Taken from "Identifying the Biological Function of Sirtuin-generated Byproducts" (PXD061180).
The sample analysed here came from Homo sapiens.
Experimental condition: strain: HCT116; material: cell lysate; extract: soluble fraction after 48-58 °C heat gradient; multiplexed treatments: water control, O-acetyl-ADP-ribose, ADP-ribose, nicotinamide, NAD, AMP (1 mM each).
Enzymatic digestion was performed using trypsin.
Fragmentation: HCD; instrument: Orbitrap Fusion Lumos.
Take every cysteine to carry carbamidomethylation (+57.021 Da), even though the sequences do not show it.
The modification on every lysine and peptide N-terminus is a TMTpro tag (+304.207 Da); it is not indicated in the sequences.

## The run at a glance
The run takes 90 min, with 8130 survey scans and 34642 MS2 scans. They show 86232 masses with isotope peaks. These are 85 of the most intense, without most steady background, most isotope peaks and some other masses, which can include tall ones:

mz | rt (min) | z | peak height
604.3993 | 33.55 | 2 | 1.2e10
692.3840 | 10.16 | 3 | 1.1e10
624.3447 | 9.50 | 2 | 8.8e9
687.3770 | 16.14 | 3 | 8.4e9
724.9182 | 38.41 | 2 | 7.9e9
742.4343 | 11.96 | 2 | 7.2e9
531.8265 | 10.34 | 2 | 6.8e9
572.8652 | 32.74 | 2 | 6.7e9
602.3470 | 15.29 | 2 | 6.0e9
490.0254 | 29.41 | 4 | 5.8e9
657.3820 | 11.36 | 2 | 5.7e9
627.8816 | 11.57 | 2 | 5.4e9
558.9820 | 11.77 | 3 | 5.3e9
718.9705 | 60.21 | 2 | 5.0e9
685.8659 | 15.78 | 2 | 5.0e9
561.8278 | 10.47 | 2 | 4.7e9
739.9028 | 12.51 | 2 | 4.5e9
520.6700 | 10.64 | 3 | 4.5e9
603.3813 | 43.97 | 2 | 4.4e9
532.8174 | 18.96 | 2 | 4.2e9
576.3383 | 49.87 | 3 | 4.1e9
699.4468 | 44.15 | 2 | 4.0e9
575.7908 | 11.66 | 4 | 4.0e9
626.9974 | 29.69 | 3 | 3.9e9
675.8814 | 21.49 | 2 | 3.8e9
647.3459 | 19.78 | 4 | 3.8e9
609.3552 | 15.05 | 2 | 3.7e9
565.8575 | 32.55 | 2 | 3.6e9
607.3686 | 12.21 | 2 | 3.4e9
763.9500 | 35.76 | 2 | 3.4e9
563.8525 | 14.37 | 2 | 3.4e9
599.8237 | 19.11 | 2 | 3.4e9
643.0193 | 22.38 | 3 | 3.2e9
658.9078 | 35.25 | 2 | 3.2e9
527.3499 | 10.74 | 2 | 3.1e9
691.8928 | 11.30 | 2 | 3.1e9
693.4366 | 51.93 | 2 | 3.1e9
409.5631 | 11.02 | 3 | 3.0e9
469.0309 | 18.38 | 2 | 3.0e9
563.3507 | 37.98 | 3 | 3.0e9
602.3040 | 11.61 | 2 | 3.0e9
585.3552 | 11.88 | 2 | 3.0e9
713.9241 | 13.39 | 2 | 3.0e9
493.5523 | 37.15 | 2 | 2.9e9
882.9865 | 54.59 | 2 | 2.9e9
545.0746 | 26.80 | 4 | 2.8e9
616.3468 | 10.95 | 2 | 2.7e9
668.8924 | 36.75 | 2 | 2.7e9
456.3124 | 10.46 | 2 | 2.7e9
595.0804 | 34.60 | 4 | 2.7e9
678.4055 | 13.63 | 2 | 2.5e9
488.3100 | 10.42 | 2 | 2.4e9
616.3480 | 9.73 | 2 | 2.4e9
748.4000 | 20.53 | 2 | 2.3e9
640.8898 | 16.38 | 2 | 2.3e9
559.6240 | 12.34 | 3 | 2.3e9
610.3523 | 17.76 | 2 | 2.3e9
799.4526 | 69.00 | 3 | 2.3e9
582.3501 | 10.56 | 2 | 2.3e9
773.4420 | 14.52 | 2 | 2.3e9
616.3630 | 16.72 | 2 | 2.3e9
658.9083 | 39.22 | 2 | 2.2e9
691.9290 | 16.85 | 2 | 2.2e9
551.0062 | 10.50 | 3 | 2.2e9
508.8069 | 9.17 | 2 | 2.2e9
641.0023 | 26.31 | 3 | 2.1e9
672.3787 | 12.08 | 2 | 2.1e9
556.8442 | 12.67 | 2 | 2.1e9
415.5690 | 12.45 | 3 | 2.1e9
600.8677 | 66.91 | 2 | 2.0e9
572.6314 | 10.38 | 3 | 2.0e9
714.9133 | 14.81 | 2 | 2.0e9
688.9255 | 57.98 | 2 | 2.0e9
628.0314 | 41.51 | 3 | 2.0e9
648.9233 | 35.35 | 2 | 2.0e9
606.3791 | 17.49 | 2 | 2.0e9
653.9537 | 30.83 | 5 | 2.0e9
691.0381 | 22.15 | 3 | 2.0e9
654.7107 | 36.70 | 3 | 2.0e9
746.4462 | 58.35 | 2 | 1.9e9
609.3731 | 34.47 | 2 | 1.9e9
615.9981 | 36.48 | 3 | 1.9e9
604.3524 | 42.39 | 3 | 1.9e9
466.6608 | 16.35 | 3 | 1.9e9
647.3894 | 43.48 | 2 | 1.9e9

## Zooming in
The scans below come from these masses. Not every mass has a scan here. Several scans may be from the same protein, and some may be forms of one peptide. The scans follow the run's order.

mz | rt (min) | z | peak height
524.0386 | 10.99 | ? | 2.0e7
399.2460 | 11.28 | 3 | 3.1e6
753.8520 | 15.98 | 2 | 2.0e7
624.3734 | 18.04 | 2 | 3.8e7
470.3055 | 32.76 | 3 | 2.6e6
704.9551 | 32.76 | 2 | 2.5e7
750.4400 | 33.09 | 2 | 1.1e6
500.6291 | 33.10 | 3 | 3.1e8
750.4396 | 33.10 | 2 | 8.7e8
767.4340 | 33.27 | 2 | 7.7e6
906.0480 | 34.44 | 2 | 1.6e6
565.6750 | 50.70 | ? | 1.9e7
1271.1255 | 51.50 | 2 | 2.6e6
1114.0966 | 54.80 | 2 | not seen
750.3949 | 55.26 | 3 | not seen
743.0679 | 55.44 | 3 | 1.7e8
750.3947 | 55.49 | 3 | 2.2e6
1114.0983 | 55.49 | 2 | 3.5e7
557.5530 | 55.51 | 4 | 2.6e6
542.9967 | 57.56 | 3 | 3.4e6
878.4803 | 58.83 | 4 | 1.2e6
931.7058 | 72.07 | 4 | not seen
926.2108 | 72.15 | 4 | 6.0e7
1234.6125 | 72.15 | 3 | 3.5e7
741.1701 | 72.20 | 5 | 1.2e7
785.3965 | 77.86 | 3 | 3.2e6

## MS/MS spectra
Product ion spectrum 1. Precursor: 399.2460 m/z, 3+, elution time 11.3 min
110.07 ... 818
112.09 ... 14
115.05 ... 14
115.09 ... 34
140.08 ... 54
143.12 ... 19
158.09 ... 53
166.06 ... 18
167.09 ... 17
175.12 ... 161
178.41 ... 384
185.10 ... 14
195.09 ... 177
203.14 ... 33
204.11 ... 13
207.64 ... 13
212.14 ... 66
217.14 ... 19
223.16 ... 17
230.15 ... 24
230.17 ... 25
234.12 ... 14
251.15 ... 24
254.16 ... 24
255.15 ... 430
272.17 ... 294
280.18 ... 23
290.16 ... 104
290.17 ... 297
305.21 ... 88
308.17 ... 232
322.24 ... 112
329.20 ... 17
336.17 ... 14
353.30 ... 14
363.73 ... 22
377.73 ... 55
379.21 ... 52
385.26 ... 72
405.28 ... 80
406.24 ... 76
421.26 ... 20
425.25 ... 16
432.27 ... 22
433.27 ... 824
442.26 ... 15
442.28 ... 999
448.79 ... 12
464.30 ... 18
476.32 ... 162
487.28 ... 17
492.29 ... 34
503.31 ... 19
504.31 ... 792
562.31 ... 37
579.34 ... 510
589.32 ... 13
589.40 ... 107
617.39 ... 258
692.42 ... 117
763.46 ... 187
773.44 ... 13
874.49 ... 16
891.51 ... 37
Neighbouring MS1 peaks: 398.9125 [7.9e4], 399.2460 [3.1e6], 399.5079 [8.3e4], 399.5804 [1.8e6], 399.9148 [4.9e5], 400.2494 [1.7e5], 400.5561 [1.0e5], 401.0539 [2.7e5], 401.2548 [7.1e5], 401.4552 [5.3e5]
Identified fragments: 175.12 is y1, 272.17 is y2, 385.26 is y3, 442.28 is y4, 579.34 is y5, 290.17 is y5++, 692.42 is y6, 763.46 is y7, 433.27 is b1, 504.31 is b2, 617.39 is b3, 377.73 is b4++, 406.24 is b5++, 158.09 is y1-NH3, 254.16 is y2-H2O, 255.15 is y2-NH3, 425.25 is y4-NH3, 562.31 is y5-NH3, 487.28 is b2-NH3, 405.28 is a1, 476.32 is a2, 589.40 is a3, 167.09 is int. HG-CO, 195.09 is int. HG, 223.16 is int. LH-CO, 251.15 is int. LH, 308.17 is int. LHG, 379.21 is int. ALHG, 421.26 is int. LHGI, 110.07 is immonium H, 112.09 is immonium R-NH3, 305.21 is intact tag
Suggested sequence: QALHGIPR
Assignment confidence: 99%

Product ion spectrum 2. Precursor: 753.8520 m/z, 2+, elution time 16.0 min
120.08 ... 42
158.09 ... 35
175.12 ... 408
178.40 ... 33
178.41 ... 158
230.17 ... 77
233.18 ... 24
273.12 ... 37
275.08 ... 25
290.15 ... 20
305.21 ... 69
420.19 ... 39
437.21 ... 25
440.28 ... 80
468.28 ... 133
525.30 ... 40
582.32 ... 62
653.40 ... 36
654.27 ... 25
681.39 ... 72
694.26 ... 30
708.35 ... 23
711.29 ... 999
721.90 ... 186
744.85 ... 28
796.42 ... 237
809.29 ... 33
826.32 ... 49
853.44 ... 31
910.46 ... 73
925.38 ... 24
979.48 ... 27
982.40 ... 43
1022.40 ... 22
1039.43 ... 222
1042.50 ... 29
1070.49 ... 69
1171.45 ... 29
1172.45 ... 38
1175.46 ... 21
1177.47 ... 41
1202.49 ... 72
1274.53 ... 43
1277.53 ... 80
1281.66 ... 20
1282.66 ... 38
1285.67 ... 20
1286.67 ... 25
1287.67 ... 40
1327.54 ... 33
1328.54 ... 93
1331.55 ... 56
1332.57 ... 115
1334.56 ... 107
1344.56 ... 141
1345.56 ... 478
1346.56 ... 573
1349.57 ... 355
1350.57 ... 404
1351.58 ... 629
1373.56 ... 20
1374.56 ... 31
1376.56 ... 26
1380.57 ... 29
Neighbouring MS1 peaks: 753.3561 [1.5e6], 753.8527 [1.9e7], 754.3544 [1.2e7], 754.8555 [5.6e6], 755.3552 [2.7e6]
Identified fragments: 175.12 is y1, 290.15 is y2, 437.21 is y3, 654.27 is y5, 711.29 is y6, 826.32 is y7, 925.38 is y8, 982.40 is y9, 1039.43 is y10, 468.28 is b1, 525.30 is b2, 582.32 is b3, 681.39 is b4, 796.42 is b5, 853.44 is b6, 910.46 is b7, 1070.49 is b8, 1332.57 is b10, 158.09 is y1-NH3, 273.12 is y2-NH3, 420.19 is y3-NH3, 694.26 is y6-NH3, 809.29 is y7-NH3, 1022.40 is y10-NH3, 440.28 is a1, 653.40 is a4, 1042.50 is a8, 744.85 is p-H2O++, 275.08 is int. GGC, 120.08 is immonium F, 305.21 is intact tag
Suggested sequence: YGGVDGGCFDR
Assignment confidence: 99%

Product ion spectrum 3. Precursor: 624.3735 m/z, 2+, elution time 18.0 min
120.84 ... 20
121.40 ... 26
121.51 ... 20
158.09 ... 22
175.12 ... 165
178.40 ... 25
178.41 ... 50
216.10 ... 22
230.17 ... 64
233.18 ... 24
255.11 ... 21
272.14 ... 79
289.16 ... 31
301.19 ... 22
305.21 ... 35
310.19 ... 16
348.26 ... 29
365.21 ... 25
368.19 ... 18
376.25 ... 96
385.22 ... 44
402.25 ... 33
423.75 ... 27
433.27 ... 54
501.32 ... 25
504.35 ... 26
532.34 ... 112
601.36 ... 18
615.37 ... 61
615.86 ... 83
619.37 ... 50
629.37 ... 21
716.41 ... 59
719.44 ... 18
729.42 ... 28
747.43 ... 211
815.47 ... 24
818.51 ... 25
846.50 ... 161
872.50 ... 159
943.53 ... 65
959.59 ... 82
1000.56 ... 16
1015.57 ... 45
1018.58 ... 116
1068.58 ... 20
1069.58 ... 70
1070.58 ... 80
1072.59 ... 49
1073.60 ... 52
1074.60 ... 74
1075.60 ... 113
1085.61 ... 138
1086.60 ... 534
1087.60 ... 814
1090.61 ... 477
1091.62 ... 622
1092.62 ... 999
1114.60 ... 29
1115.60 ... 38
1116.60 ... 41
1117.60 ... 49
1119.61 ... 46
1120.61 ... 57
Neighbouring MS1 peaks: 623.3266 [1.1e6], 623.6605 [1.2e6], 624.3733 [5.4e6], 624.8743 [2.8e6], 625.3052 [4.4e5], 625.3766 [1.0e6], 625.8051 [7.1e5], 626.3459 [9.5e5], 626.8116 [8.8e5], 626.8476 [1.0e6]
Identified fragments: 175.12 is y1, 289.16 is y2, 402.25 is y3, 501.32 is y4, 629.37 is y5, 716.41 is y6, 815.47 is y7, 872.50 is y8, 376.25 is b1, 433.27 is b2, 532.34 is b3, 619.37 is b4, 747.43 is b5, 846.50 is b6, 959.59 is b7, 158.09 is y1-NH3, 272.14 is y2-NH3, 385.22 is y3-NH3, 601.36 is b4-H2O, 729.42 is b5-H2O, 348.26 is a1, 504.35 is a3, 719.44 is a5, 818.51 is a6, 615.37 is p-H2O++, 615.86 is p-NH3++, 305.21 is intact tag
Suggested sequence: AGVSQVLNR
Assignment confidence: 99%

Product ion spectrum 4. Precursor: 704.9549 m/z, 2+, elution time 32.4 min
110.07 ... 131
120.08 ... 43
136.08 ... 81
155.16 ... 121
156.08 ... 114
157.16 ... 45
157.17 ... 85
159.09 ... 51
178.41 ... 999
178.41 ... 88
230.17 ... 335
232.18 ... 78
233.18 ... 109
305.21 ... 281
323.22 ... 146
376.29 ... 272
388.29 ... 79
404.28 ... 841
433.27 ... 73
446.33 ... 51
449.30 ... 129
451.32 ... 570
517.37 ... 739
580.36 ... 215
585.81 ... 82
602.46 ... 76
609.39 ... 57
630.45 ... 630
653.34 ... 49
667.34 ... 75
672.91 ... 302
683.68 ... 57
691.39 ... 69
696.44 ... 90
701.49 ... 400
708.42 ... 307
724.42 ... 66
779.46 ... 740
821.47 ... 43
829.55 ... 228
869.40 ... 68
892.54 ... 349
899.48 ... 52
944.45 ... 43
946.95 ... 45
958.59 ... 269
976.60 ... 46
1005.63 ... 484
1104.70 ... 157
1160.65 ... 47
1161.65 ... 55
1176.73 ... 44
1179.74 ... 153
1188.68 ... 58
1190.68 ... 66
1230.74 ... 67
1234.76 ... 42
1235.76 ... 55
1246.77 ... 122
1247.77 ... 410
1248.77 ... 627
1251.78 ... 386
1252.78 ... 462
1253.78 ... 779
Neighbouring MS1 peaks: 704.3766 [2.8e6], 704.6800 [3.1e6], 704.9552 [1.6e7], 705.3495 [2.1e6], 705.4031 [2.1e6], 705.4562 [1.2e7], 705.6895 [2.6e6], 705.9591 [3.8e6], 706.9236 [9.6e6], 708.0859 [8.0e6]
Identified fragments: 451.32 is y1, 580.36 is y2, 708.42 is y3, 779.46 is y4, 892.54 is y5, 1005.63 is y6, 404.28 is b1, 517.37 is b2, 630.45 is b3, 701.49 is b4, 829.55 is b5, 958.59 is b6, 691.39 is y3-NH3, 376.29 is a1, 602.46 is a3, 696.44 is p-NH3++, 305.21 is intact tag
Suggested sequence: VLIAQEK
Assignment confidence: 99%

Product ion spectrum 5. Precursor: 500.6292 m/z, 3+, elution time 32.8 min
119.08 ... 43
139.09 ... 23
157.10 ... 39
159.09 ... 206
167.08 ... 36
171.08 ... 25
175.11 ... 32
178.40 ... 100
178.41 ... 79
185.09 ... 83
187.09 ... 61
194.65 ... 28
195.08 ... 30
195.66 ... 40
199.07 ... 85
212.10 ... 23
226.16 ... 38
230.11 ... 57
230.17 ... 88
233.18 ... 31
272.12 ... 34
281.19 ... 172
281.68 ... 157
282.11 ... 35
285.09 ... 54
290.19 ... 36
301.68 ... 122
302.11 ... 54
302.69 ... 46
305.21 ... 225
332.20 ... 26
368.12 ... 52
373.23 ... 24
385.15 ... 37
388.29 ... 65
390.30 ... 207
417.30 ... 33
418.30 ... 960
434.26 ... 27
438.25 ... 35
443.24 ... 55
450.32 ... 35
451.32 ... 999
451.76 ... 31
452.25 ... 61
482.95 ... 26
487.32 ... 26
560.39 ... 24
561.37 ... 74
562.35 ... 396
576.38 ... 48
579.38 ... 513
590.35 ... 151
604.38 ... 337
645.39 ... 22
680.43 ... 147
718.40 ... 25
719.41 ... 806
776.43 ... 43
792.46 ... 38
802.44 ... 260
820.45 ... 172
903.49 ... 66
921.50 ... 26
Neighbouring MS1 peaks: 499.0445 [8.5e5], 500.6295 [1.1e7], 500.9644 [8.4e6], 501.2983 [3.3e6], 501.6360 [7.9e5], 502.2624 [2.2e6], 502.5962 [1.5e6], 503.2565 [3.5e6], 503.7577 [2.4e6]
Identified fragments: 451.32 is y1, 226.16 is y1++, 579.38 is y2, 290.19 is y2++, 680.43 is y3, 418.30 is b1, 604.38 is b2, 719.41 is b3, 820.45 is b4, 921.50 is b5, 561.37 is y2-H2O, 562.35 is y2-NH3, 281.68 is y2-NH3++, 332.20 is y3-NH3++, 802.44 is b4-H2O, 903.49 is b5-H2O, 390.30 is a1, 576.38 is a2, 792.46 is a4, 212.10 is int. TQ-H2O, 230.11 is int. TQ, 302.11 is int. WD, 159.09 is immonium W, 305.21 is intact tag
Suggested sequence: IWDTTQK
Assignment confidence: 99%

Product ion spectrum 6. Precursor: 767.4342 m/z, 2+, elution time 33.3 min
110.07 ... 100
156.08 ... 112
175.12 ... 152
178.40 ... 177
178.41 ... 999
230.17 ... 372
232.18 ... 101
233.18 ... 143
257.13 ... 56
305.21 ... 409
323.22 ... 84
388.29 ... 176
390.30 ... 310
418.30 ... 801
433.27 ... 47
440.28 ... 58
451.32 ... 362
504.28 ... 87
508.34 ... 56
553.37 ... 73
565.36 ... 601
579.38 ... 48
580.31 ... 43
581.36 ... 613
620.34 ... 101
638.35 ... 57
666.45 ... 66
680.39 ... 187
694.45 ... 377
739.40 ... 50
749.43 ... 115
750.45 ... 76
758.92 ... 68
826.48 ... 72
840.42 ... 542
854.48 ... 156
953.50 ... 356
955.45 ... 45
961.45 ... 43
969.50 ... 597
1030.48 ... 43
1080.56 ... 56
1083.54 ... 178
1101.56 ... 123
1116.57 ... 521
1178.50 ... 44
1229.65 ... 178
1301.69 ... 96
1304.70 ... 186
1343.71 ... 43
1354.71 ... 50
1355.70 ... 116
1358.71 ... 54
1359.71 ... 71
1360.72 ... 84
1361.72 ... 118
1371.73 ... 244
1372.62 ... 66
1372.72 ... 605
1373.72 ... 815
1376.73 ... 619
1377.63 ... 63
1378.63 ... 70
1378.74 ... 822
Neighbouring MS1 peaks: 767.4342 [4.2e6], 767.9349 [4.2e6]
Identified fragments: 451.32 is y1, 565.36 is y2, 680.39 is y3, 840.42 is y4, 953.50 is y5, 1116.57 is y6, 418.30 is b1, 581.36 is b2, 694.45 is b3, 854.48 is b4, 969.50 is b5, 1083.54 is b6, 390.30 is a1, 553.37 is a2, 666.45 is a3, 826.48 is a4, 758.92 is p-NH3++, 305.21 is intact tag
Suggested sequence: LYLCDNK
Assignment confidence: 99%

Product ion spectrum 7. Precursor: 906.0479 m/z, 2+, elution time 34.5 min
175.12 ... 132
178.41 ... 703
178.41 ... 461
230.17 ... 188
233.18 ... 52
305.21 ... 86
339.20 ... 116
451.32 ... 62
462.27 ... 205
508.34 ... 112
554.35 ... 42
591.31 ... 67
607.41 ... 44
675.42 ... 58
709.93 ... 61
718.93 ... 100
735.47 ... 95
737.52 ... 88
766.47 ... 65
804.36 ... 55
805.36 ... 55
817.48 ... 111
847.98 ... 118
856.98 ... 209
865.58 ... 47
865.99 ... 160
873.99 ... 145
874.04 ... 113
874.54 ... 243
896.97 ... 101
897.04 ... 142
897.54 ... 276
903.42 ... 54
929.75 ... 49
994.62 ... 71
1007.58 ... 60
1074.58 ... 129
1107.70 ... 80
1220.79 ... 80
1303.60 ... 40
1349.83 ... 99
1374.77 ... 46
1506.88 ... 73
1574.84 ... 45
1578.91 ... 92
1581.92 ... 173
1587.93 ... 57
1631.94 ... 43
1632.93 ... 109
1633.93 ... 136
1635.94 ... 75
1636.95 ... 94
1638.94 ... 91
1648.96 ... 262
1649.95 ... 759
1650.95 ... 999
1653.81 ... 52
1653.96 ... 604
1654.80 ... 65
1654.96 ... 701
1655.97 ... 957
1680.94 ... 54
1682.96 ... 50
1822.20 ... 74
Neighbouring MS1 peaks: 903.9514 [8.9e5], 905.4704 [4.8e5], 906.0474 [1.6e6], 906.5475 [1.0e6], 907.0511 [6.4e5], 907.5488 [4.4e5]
Identified fragments: 175.12 is y1, 462.27 is y4, 591.31 is y5, 817.48 is y7, 1074.58 is y9, 737.52 is b1, 865.58 is b2, 994.62 is b3, 1107.70 is b4, 1220.79 is b5, 1349.83 is b6, 675.42 is b6++, 718.93 is b7++, 709.93 is b7-H2O++, 766.47 is b8-H2O++, 897.04 is p-H2O++, 897.54 is p-NH3++, 305.21 is intact tag
Suggested sequence: KQELIESISR
Assignment confidence: 99%

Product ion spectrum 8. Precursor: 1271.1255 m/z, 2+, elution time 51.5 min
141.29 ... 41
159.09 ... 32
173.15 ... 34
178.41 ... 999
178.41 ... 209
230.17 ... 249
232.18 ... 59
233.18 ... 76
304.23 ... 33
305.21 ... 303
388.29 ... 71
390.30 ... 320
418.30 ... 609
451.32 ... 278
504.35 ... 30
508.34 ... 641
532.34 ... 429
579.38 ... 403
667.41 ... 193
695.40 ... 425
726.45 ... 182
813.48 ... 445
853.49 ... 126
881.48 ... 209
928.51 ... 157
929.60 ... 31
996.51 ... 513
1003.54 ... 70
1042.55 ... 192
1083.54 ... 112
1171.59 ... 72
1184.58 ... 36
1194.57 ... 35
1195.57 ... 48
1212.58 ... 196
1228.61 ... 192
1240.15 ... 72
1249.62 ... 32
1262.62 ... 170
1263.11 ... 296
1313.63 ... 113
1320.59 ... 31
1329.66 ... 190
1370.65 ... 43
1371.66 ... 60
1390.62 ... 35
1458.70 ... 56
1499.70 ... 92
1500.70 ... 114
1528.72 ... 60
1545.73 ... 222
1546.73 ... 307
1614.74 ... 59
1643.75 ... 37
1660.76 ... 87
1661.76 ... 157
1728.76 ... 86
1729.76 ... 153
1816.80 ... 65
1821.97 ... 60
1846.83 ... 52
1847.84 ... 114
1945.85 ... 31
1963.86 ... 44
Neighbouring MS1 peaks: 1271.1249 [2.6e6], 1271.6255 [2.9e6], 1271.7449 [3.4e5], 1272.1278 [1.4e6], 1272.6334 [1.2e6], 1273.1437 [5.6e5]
Identified fragments: 451.32 is y1, 508.34 is y2, 579.38 is y3, 726.45 is y4, 813.48 is y5, 928.51 is y6, 1042.55 is y7, 1171.59 is y8, 1228.61 is y9, 1329.66 is y10, 1458.70 is y11, 1545.73 is y12, 1660.76 is y13, 1846.83 is y14, 418.30 is b1, 532.34 is b2, 695.40 is b3, 881.48 is b4, 996.51 is b5, 1083.54 is b6, 1212.58 is b7, 1313.63 is b8, 1370.65 is b9, 1499.70 is b10, 1728.76 is b12, 1528.72 is y12-NH3, 1194.57 is b7-H2O, 1945.85 is b14-NH3, 390.30 is a1, 504.35 is a2, 667.41 is a3, 853.49 is a4, 1184.58 is a7, 1262.62 is p-NH3++, 159.09 is immonium W, 305.21 is intact tag, 1195.57 is b7-H2O iso1, 1263.11 is p-NH3++ iso1, 1371.66 is b9 iso1, 1500.70 is b10 iso1, 1546.73 is y12 iso1, 1661.76 is y13 iso1, 1729.76 is b12 iso1
Suggested sequence: INYWDSETGENDSFAGK
Assignment confidence: 99%

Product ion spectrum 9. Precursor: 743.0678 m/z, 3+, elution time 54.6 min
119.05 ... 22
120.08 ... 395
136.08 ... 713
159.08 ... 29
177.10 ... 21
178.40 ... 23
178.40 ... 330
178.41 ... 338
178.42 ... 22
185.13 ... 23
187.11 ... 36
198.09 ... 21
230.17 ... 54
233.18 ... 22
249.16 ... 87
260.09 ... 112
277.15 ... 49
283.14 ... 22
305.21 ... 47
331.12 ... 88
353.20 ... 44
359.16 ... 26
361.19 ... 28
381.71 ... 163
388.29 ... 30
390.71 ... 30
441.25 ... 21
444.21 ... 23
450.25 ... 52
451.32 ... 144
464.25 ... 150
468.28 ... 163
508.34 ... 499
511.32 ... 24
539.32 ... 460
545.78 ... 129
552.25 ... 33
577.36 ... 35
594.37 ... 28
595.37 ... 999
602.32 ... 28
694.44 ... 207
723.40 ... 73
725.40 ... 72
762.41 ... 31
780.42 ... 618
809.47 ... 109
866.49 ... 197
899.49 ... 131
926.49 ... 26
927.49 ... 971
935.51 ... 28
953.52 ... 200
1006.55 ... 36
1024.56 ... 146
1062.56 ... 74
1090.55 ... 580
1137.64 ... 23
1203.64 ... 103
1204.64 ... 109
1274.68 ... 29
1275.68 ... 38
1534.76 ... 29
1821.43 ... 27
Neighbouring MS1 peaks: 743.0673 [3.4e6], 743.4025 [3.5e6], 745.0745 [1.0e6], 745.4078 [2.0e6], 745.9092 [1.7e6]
Identified fragments: 451.32 is y1, 508.34 is y2, 595.37 is y3, 694.44 is y4, 809.47 is y5, 866.49 is y6, 953.52 is y7, 1024.56 is y8, 1137.64 is y9, 468.28 is b1, 539.32 is b2, 723.40 is b4, 780.42 is b5, 927.49 is b6, 1090.55 is b7, 1203.64 is b8, 1274.68 is b9, 577.36 is y3-H2O, 935.51 is y7-H2O, 1006.55 is y8-H2O, 762.41 is b5-H2O, 511.32 is a2, 899.49 is a6, 1062.56 is a7, 159.08 is int. AS, 185.13 is int. IA, 187.11 is int. VS, 249.16 is int. YI-CO, 260.09 is int. SGD, 277.15 is int. YI, 331.12 is int. ASGD, 359.16 is int. SGDV, 552.25 is int. PSGFY, 120.08 is immonium F, 136.08 is immonium Y, 305.21 is intact tag, 1204.64 is b8 iso1, 1275.68 is b9 iso1
Suggested sequence: YAPSGFYIASGDVSGK
Assignment confidence: 99%

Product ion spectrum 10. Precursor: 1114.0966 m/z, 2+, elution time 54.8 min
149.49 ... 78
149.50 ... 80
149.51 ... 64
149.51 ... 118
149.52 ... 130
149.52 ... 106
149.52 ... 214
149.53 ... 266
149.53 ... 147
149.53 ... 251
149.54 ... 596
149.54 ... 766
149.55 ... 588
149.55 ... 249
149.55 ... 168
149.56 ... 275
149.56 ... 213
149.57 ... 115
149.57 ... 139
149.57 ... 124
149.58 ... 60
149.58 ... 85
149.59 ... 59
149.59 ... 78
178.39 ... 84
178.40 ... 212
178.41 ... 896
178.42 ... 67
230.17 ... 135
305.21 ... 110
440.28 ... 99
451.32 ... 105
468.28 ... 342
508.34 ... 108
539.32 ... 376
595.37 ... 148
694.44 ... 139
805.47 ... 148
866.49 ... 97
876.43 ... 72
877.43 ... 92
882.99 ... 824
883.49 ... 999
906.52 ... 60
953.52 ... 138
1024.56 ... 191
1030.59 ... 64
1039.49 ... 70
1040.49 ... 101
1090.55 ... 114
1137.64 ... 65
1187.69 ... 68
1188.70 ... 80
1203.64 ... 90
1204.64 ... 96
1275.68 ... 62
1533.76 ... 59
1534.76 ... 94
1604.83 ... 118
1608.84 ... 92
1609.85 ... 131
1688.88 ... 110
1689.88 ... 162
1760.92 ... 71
The same neutral mass as scan 9, in a different charge state and at about the same time. Shared peaks include scan 9's y1, y2, y3, y4, y6, y7, y8 and y9.
Identified fragments: 451.32 is y1, 508.34 is y2, 595.37 is y3, 694.44 is y4, 866.49 is y6, 953.52 is y7, 1024.56 is y8, 1137.64 is y9, 1688.88 is y14, 468.28 is b1, 539.32 is b2, 1090.55 is b7, 1203.64 is b8, 1533.76 is b12, 440.28 is a1, 305.21 is intact tag, 1204.64 is b8 iso1, 1534.76 is b12 iso1, 1689.88 is y14 iso1
Suggested sequence: YAPSGFYIASGDVSGK
Assignment confidence: 99%

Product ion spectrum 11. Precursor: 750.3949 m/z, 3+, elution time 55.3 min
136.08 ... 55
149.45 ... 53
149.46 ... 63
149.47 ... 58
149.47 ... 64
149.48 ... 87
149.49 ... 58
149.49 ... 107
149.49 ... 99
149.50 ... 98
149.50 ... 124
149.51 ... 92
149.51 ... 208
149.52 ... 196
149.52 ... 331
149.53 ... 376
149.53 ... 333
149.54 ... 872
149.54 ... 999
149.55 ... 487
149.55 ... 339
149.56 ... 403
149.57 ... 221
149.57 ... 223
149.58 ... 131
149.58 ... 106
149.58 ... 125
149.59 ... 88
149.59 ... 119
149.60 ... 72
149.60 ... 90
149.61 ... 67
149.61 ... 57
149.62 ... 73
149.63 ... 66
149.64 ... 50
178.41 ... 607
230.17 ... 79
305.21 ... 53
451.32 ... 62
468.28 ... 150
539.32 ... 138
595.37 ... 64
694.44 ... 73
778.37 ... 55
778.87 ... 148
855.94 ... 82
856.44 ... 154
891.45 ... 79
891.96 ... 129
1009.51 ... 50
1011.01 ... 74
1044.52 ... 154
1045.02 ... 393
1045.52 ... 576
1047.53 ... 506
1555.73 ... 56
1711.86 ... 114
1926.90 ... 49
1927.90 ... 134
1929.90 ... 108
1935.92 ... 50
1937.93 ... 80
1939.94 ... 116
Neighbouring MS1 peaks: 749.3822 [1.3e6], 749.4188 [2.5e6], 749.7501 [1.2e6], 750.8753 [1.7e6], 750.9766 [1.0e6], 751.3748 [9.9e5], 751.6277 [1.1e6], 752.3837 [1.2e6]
Identified fragments: 451.32 is y1, 595.37 is y3, 694.44 is y4, 855.94 is y14++, 891.45 is y15++, 468.28 is b1, 539.32 is b2, 1555.73 is b12, 136.08 is immonium Y, 305.21 is intact tag, 856.44 is y14++ iso1, 891.96 is y15++ iso1
Suggested sequence: YAPSGFYIASGDVSGK with a sodium ion in place of a proton (+21.982 Da); the site is not settled
Assignment confidence: 35%
Other candidates: none of these, 65%

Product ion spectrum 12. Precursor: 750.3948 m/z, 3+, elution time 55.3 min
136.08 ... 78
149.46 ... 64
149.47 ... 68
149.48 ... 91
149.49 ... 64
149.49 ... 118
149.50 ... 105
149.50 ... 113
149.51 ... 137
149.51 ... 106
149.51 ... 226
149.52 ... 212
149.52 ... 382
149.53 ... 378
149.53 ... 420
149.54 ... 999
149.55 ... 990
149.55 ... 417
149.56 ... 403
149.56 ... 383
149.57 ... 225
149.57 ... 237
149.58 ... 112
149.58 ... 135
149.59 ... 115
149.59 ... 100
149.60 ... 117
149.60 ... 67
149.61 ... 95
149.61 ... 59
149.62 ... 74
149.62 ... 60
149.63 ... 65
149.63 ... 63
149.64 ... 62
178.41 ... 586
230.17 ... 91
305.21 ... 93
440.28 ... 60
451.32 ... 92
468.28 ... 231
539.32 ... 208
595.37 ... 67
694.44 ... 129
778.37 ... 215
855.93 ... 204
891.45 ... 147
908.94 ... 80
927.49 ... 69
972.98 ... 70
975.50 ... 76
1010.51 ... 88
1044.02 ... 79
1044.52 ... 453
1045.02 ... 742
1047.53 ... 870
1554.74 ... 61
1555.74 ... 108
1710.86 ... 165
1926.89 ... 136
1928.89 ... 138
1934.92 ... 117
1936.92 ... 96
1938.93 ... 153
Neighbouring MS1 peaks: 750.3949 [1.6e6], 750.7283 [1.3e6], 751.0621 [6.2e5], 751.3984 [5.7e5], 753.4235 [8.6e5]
Identified fragments: 451.32 is y1, 595.37 is y3, 694.44 is y4, 975.50 is y7, 1710.86 is y14, 855.93 is y14++, 891.45 is y15++, 468.28 is b1, 539.32 is b2, 927.49 is b6, 1555.74 is b12, 440.28 is a1, 136.08 is immonium Y, 305.21 is intact tag
Suggested sequence: YAPSGFYIASGDVSGK and a sodium ion in place of a proton (+21.982 Da), position not fixed by the fragments
Assignment confidence: 40%
Other candidates: none of these, 60%

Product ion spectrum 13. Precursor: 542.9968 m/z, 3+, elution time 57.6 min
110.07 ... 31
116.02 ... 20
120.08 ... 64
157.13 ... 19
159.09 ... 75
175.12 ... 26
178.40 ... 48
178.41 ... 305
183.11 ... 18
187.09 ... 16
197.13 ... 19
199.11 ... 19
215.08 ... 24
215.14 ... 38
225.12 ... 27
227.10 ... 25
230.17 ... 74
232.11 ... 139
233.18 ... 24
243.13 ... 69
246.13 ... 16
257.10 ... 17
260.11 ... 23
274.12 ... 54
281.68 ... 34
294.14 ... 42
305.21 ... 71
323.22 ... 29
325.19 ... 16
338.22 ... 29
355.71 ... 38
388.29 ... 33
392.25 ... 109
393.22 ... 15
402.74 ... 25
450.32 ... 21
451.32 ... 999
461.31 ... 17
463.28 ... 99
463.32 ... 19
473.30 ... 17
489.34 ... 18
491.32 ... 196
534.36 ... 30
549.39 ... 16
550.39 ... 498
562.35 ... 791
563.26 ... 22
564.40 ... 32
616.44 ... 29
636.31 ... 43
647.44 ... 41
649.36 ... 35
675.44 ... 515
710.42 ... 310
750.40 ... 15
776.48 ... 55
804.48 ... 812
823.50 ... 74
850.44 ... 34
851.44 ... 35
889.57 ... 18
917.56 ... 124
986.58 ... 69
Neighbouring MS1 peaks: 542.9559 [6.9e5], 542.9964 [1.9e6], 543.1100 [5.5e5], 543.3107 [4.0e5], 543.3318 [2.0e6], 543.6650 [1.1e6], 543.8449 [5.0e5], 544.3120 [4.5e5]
Identified fragments: 451.32 is y1, 550.39 is y2, 710.42 is y3, 355.71 is y3++, 823.50 is y4, 392.25 is b1, 491.32 is b2, 562.35 is b3, 675.44 is b4, 804.48 is b5, 917.56 is b6, 473.30 is b2-H2O, 463.32 is a2, 534.36 is a3, 647.44 is a4, 776.48 is a5, 889.57 is a6, 215.14 is int. LE-CO, 225.12 is int. LE-H2O, 232.11 is int. CV-CO, 243.13 is int. LE, 246.13 is int. LC-CO, 260.11 is int. CV, 274.12 is int. LC, 305.21 is intact tag
Suggested sequence: SVALELCVK
Assignment confidence: 99%

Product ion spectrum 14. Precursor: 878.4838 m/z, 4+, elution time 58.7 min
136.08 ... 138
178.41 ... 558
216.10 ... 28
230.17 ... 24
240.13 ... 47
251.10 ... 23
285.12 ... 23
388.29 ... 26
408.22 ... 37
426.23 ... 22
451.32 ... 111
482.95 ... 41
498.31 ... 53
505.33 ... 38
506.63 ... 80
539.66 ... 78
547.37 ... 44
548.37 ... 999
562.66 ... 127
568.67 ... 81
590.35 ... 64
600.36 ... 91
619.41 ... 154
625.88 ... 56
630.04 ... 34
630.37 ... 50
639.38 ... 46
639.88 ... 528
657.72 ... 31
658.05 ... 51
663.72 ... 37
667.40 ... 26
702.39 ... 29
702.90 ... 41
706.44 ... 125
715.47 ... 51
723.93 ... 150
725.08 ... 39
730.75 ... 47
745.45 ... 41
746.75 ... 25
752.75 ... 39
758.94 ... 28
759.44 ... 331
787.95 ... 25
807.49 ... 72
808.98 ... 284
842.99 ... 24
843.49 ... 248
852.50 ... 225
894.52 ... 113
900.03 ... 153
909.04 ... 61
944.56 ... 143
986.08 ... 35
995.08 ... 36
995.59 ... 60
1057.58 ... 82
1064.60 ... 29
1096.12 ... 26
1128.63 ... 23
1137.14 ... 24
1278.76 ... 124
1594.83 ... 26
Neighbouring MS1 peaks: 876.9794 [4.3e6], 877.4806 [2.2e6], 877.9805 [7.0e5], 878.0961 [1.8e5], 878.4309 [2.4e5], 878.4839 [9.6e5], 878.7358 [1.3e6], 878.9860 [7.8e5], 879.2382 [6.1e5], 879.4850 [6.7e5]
Identified fragments: 451.32 is y1, 548.37 is y2, 619.41 is y3, 706.44 is y4, 807.49 is y5, 894.52 is y6, 1057.58 is y7, 498.31 is b3++, 590.35 is b5++, 1278.76 is b6, 639.88 is b6++, 723.93 is b8++, 759.44 is b9++, 808.98 is b10++, 852.50 is b11++, 909.04 is b12++, 944.56 is b13++, 995.08 is b14++, 843.49 is b11-H2O++, 900.03 is b12-H2O++, 986.08 is b14-H2O++, 1137.14 is b17-H2O++, 216.10 is int. TN, 240.13 is int. PAA, 251.10 is int. YS, 426.23 is int. PAAVS, 136.08 is immonium Y
Suggested sequence: KEEPSVPAAVSLATNSTYYSTSAPK
Assignment confidence: 99%

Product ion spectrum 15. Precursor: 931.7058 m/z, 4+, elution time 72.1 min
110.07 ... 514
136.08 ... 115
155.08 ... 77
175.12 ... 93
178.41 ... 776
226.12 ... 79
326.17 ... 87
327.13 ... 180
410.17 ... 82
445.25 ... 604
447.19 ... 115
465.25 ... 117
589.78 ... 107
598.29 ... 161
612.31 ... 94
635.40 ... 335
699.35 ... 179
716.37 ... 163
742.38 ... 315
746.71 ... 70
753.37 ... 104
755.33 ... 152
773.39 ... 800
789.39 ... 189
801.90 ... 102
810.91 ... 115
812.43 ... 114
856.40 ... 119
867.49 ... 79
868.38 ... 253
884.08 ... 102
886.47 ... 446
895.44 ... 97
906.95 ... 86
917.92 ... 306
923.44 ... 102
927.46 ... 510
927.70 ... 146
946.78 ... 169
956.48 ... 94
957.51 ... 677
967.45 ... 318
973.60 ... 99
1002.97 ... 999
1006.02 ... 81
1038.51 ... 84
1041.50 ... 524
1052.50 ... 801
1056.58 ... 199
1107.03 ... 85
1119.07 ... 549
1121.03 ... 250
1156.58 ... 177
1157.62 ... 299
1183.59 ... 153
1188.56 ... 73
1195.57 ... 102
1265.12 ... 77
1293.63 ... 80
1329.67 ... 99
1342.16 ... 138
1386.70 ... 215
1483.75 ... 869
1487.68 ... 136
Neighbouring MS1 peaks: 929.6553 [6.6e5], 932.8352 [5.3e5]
Identified fragments: no assignments
Suggested sequence: no confident match

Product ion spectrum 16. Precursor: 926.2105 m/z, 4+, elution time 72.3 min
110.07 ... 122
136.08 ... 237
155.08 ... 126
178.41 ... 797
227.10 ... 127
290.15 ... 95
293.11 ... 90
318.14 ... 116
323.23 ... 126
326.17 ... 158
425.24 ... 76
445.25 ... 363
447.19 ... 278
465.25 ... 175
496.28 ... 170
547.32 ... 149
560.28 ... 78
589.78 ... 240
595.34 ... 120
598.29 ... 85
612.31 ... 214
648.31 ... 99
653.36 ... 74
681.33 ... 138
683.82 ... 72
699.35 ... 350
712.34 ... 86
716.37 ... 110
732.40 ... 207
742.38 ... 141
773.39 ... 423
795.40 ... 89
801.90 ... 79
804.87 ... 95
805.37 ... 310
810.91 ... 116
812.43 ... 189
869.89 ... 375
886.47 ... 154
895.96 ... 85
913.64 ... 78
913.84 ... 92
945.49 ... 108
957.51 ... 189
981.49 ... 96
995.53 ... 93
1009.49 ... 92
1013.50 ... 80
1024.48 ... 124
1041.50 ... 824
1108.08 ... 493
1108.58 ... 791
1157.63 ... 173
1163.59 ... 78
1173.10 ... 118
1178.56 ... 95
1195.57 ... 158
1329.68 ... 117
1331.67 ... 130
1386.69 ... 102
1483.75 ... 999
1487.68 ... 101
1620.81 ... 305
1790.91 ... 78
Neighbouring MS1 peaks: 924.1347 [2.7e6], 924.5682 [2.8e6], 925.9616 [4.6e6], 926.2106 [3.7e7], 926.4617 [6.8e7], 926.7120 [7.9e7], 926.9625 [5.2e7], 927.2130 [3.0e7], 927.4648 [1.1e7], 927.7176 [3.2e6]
Identified fragments: 445.25 is y4, 560.28 is y5, 716.37 is y7, 773.39 is y8, 886.47 is y9, 957.51 is y10, 1157.63 is y12, 1329.68 is y14, 1386.69 is y15, 1483.75 is y16, 742.38 is y16++, 1620.81 is y17, 810.91 is y17++, 1790.91 is y19, 895.96 is y19++, 945.49 is y20++, 1108.08 is y23++, 465.25 is b1, 612.31 is b2, 699.35 is b3, 812.43 is b4, 1041.50 is b6, 1195.57 is b8, 1487.68 is b10, 801.90 is y17-H2O++, 1163.59 is y24-H2O++, 681.33 is b3-H2O, 1024.48 is b6-NH3, 1178.56 is b8-NH3, 1013.50 is a6, 155.08 is int. PG, 227.10 is int. EP, 293.11 is int. YE, 318.14 is int. PGY, 326.17 is int. PEV, 425.24 is int. PEVV, 447.19 is int. PGYE, 496.28 is int. PEVVA, 595.34 is int. PEVVAV, 110.07 is immonium H, 136.08 is immonium Y, 1108.58 is y23++ iso1
Suggested sequence: CFSIDNPGYEPEVVAVHPGGDTVAIGGVDGNVR
Assignment confidence: 99%

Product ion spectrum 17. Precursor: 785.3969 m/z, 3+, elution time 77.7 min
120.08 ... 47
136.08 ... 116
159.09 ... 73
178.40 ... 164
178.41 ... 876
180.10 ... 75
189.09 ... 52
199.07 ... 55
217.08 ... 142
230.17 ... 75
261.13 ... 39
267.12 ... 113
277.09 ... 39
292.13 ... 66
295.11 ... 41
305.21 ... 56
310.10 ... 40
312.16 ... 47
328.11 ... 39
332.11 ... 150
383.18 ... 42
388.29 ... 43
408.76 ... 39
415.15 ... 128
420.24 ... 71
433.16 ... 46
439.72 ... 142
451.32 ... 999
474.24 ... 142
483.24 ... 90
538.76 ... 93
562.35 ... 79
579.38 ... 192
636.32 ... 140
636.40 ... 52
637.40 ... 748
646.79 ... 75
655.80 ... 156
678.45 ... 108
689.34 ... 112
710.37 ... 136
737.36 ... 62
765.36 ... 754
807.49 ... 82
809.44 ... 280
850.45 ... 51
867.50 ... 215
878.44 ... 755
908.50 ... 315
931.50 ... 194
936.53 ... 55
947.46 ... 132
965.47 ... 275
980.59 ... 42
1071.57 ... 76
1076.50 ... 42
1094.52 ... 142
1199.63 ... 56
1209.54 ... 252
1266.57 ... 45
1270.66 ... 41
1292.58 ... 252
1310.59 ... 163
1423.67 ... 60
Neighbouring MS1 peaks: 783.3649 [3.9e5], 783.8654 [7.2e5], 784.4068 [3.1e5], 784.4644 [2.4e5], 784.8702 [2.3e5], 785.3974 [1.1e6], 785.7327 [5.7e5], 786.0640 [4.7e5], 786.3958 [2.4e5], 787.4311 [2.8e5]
Identified fragments: 451.32 is y1, 637.40 is y2, 931.50 is y4, 420.24 is b1, 636.32 is b3, 765.36 is b4, 878.44 is b5, 965.47 is b6, 1094.52 is b7, 1209.54 is b8, 1310.59 is b9, 1423.67 is b10, 867.50 is y4-CH4SO, 980.59 is y5-CH4SO, 947.46 is b6-H2O, 1076.50 is b7-H2O, 1292.58 is b9-H2O, 737.36 is a4, 850.45 is a5, 189.09 is int. SE-CO, 199.07 is int. SE-H2O, 217.08 is int. SE, 261.13 is int. LM[+15.9949], 267.12 is int. M[+15.9949]F-CO, 295.11 is int. M[+15.9949]F, 332.11 is int. SED, 433.16 is int. SEDT, 120.08 is immonium F, 159.09 is immonium W, 305.21 is intact tag
Suggested sequence: DSEEISEDTLM[+15.9949]FWK
Assignment confidence: 99%

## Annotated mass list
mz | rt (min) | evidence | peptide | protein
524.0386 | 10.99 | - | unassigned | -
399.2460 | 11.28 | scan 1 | QALHGIPR | SHROOM2
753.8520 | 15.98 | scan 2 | YGGVDGGCFDR | DCAF1
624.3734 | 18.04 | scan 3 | AGVSQVLNR | POLR2B
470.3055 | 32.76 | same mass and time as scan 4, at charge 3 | VLIAQEK | POLR2B
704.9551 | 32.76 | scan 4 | VLIAQEK | POLR2B
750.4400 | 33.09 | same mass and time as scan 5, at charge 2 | IWDTTQK | WDR1
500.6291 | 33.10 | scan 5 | IWDTTQK | WDR1
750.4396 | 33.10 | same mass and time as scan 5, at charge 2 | IWDTTQK | WDR1
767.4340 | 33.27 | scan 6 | LYLCDNK | ETF1
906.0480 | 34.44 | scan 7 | KQELIESISR | SHROOM2
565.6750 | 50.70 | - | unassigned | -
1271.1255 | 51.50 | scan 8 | INYWDSETGENDSFAGK | WDR1
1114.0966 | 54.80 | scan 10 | YAPSGFYIASGDVSGK | WDR1
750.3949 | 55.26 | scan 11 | YAPSGFYIASGDVSGK + a sodium ion in place of a proton (+21.982 Da) (site open) (only a guess) | WDR1, if the peptide is right
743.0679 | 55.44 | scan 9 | YAPSGFYIASGDVSGK | WDR1
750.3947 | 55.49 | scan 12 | YAPSGFYIASGDVSGK plus a sodium ion in place of a proton (+21.982 Da), site not determined (only a guess) | WDR1, if the peptide is right
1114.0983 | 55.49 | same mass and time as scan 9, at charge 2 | YAPSGFYIASGDVSGK | WDR1
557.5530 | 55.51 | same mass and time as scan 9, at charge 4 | YAPSGFYIASGDVSGK | WDR1
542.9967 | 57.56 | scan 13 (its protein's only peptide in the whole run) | SVALELCVK | DPH2 (rests on one peptide)
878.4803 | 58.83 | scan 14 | KEEPSVPAAVSLATNSTYYSTSAPK | SHROOM2
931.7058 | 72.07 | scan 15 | unassigned | -
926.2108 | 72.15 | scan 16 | CFSIDNPGYEPEVVAVHPGGDTVAIGGVDGNVR | WDR1
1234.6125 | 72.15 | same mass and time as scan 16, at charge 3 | CFSIDNPGYEPEVVAVHPGGDTVAIGGVDGNVR | WDR1
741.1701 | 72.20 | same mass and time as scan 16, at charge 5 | CFSIDNPGYEPEVVAVHPGGDTVAIGGVDGNVR | WDR1
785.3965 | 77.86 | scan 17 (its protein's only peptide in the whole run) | DSEEISEDTLM[+15.9949]FWK | GMEB1 (rests on one peptide)

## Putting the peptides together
- Scans 1, 7 and 14: 3 peptides of Protein Shroom2 (SHROOM2, Q13796). These scans cover residues 816-823, 1381-1405 and 1437-1446 of its 1616 residues.
- Scans 3 and 4: 2 peptides of DNA-directed RNA polymerase II subunit RPB2 (POLR2B, P30876). These scans cover residues 193-199 and 464-472 of its 1174 residues.
- Scans 5, 8, 9, 10 and 16: 4 peptides of WD repeat-containing protein 1 (WDR1, O75083). These scans cover residues 66-81, 84-90, 346-362 and 438-470 of its 606 residues. Scans 11 and 12 may belong here too.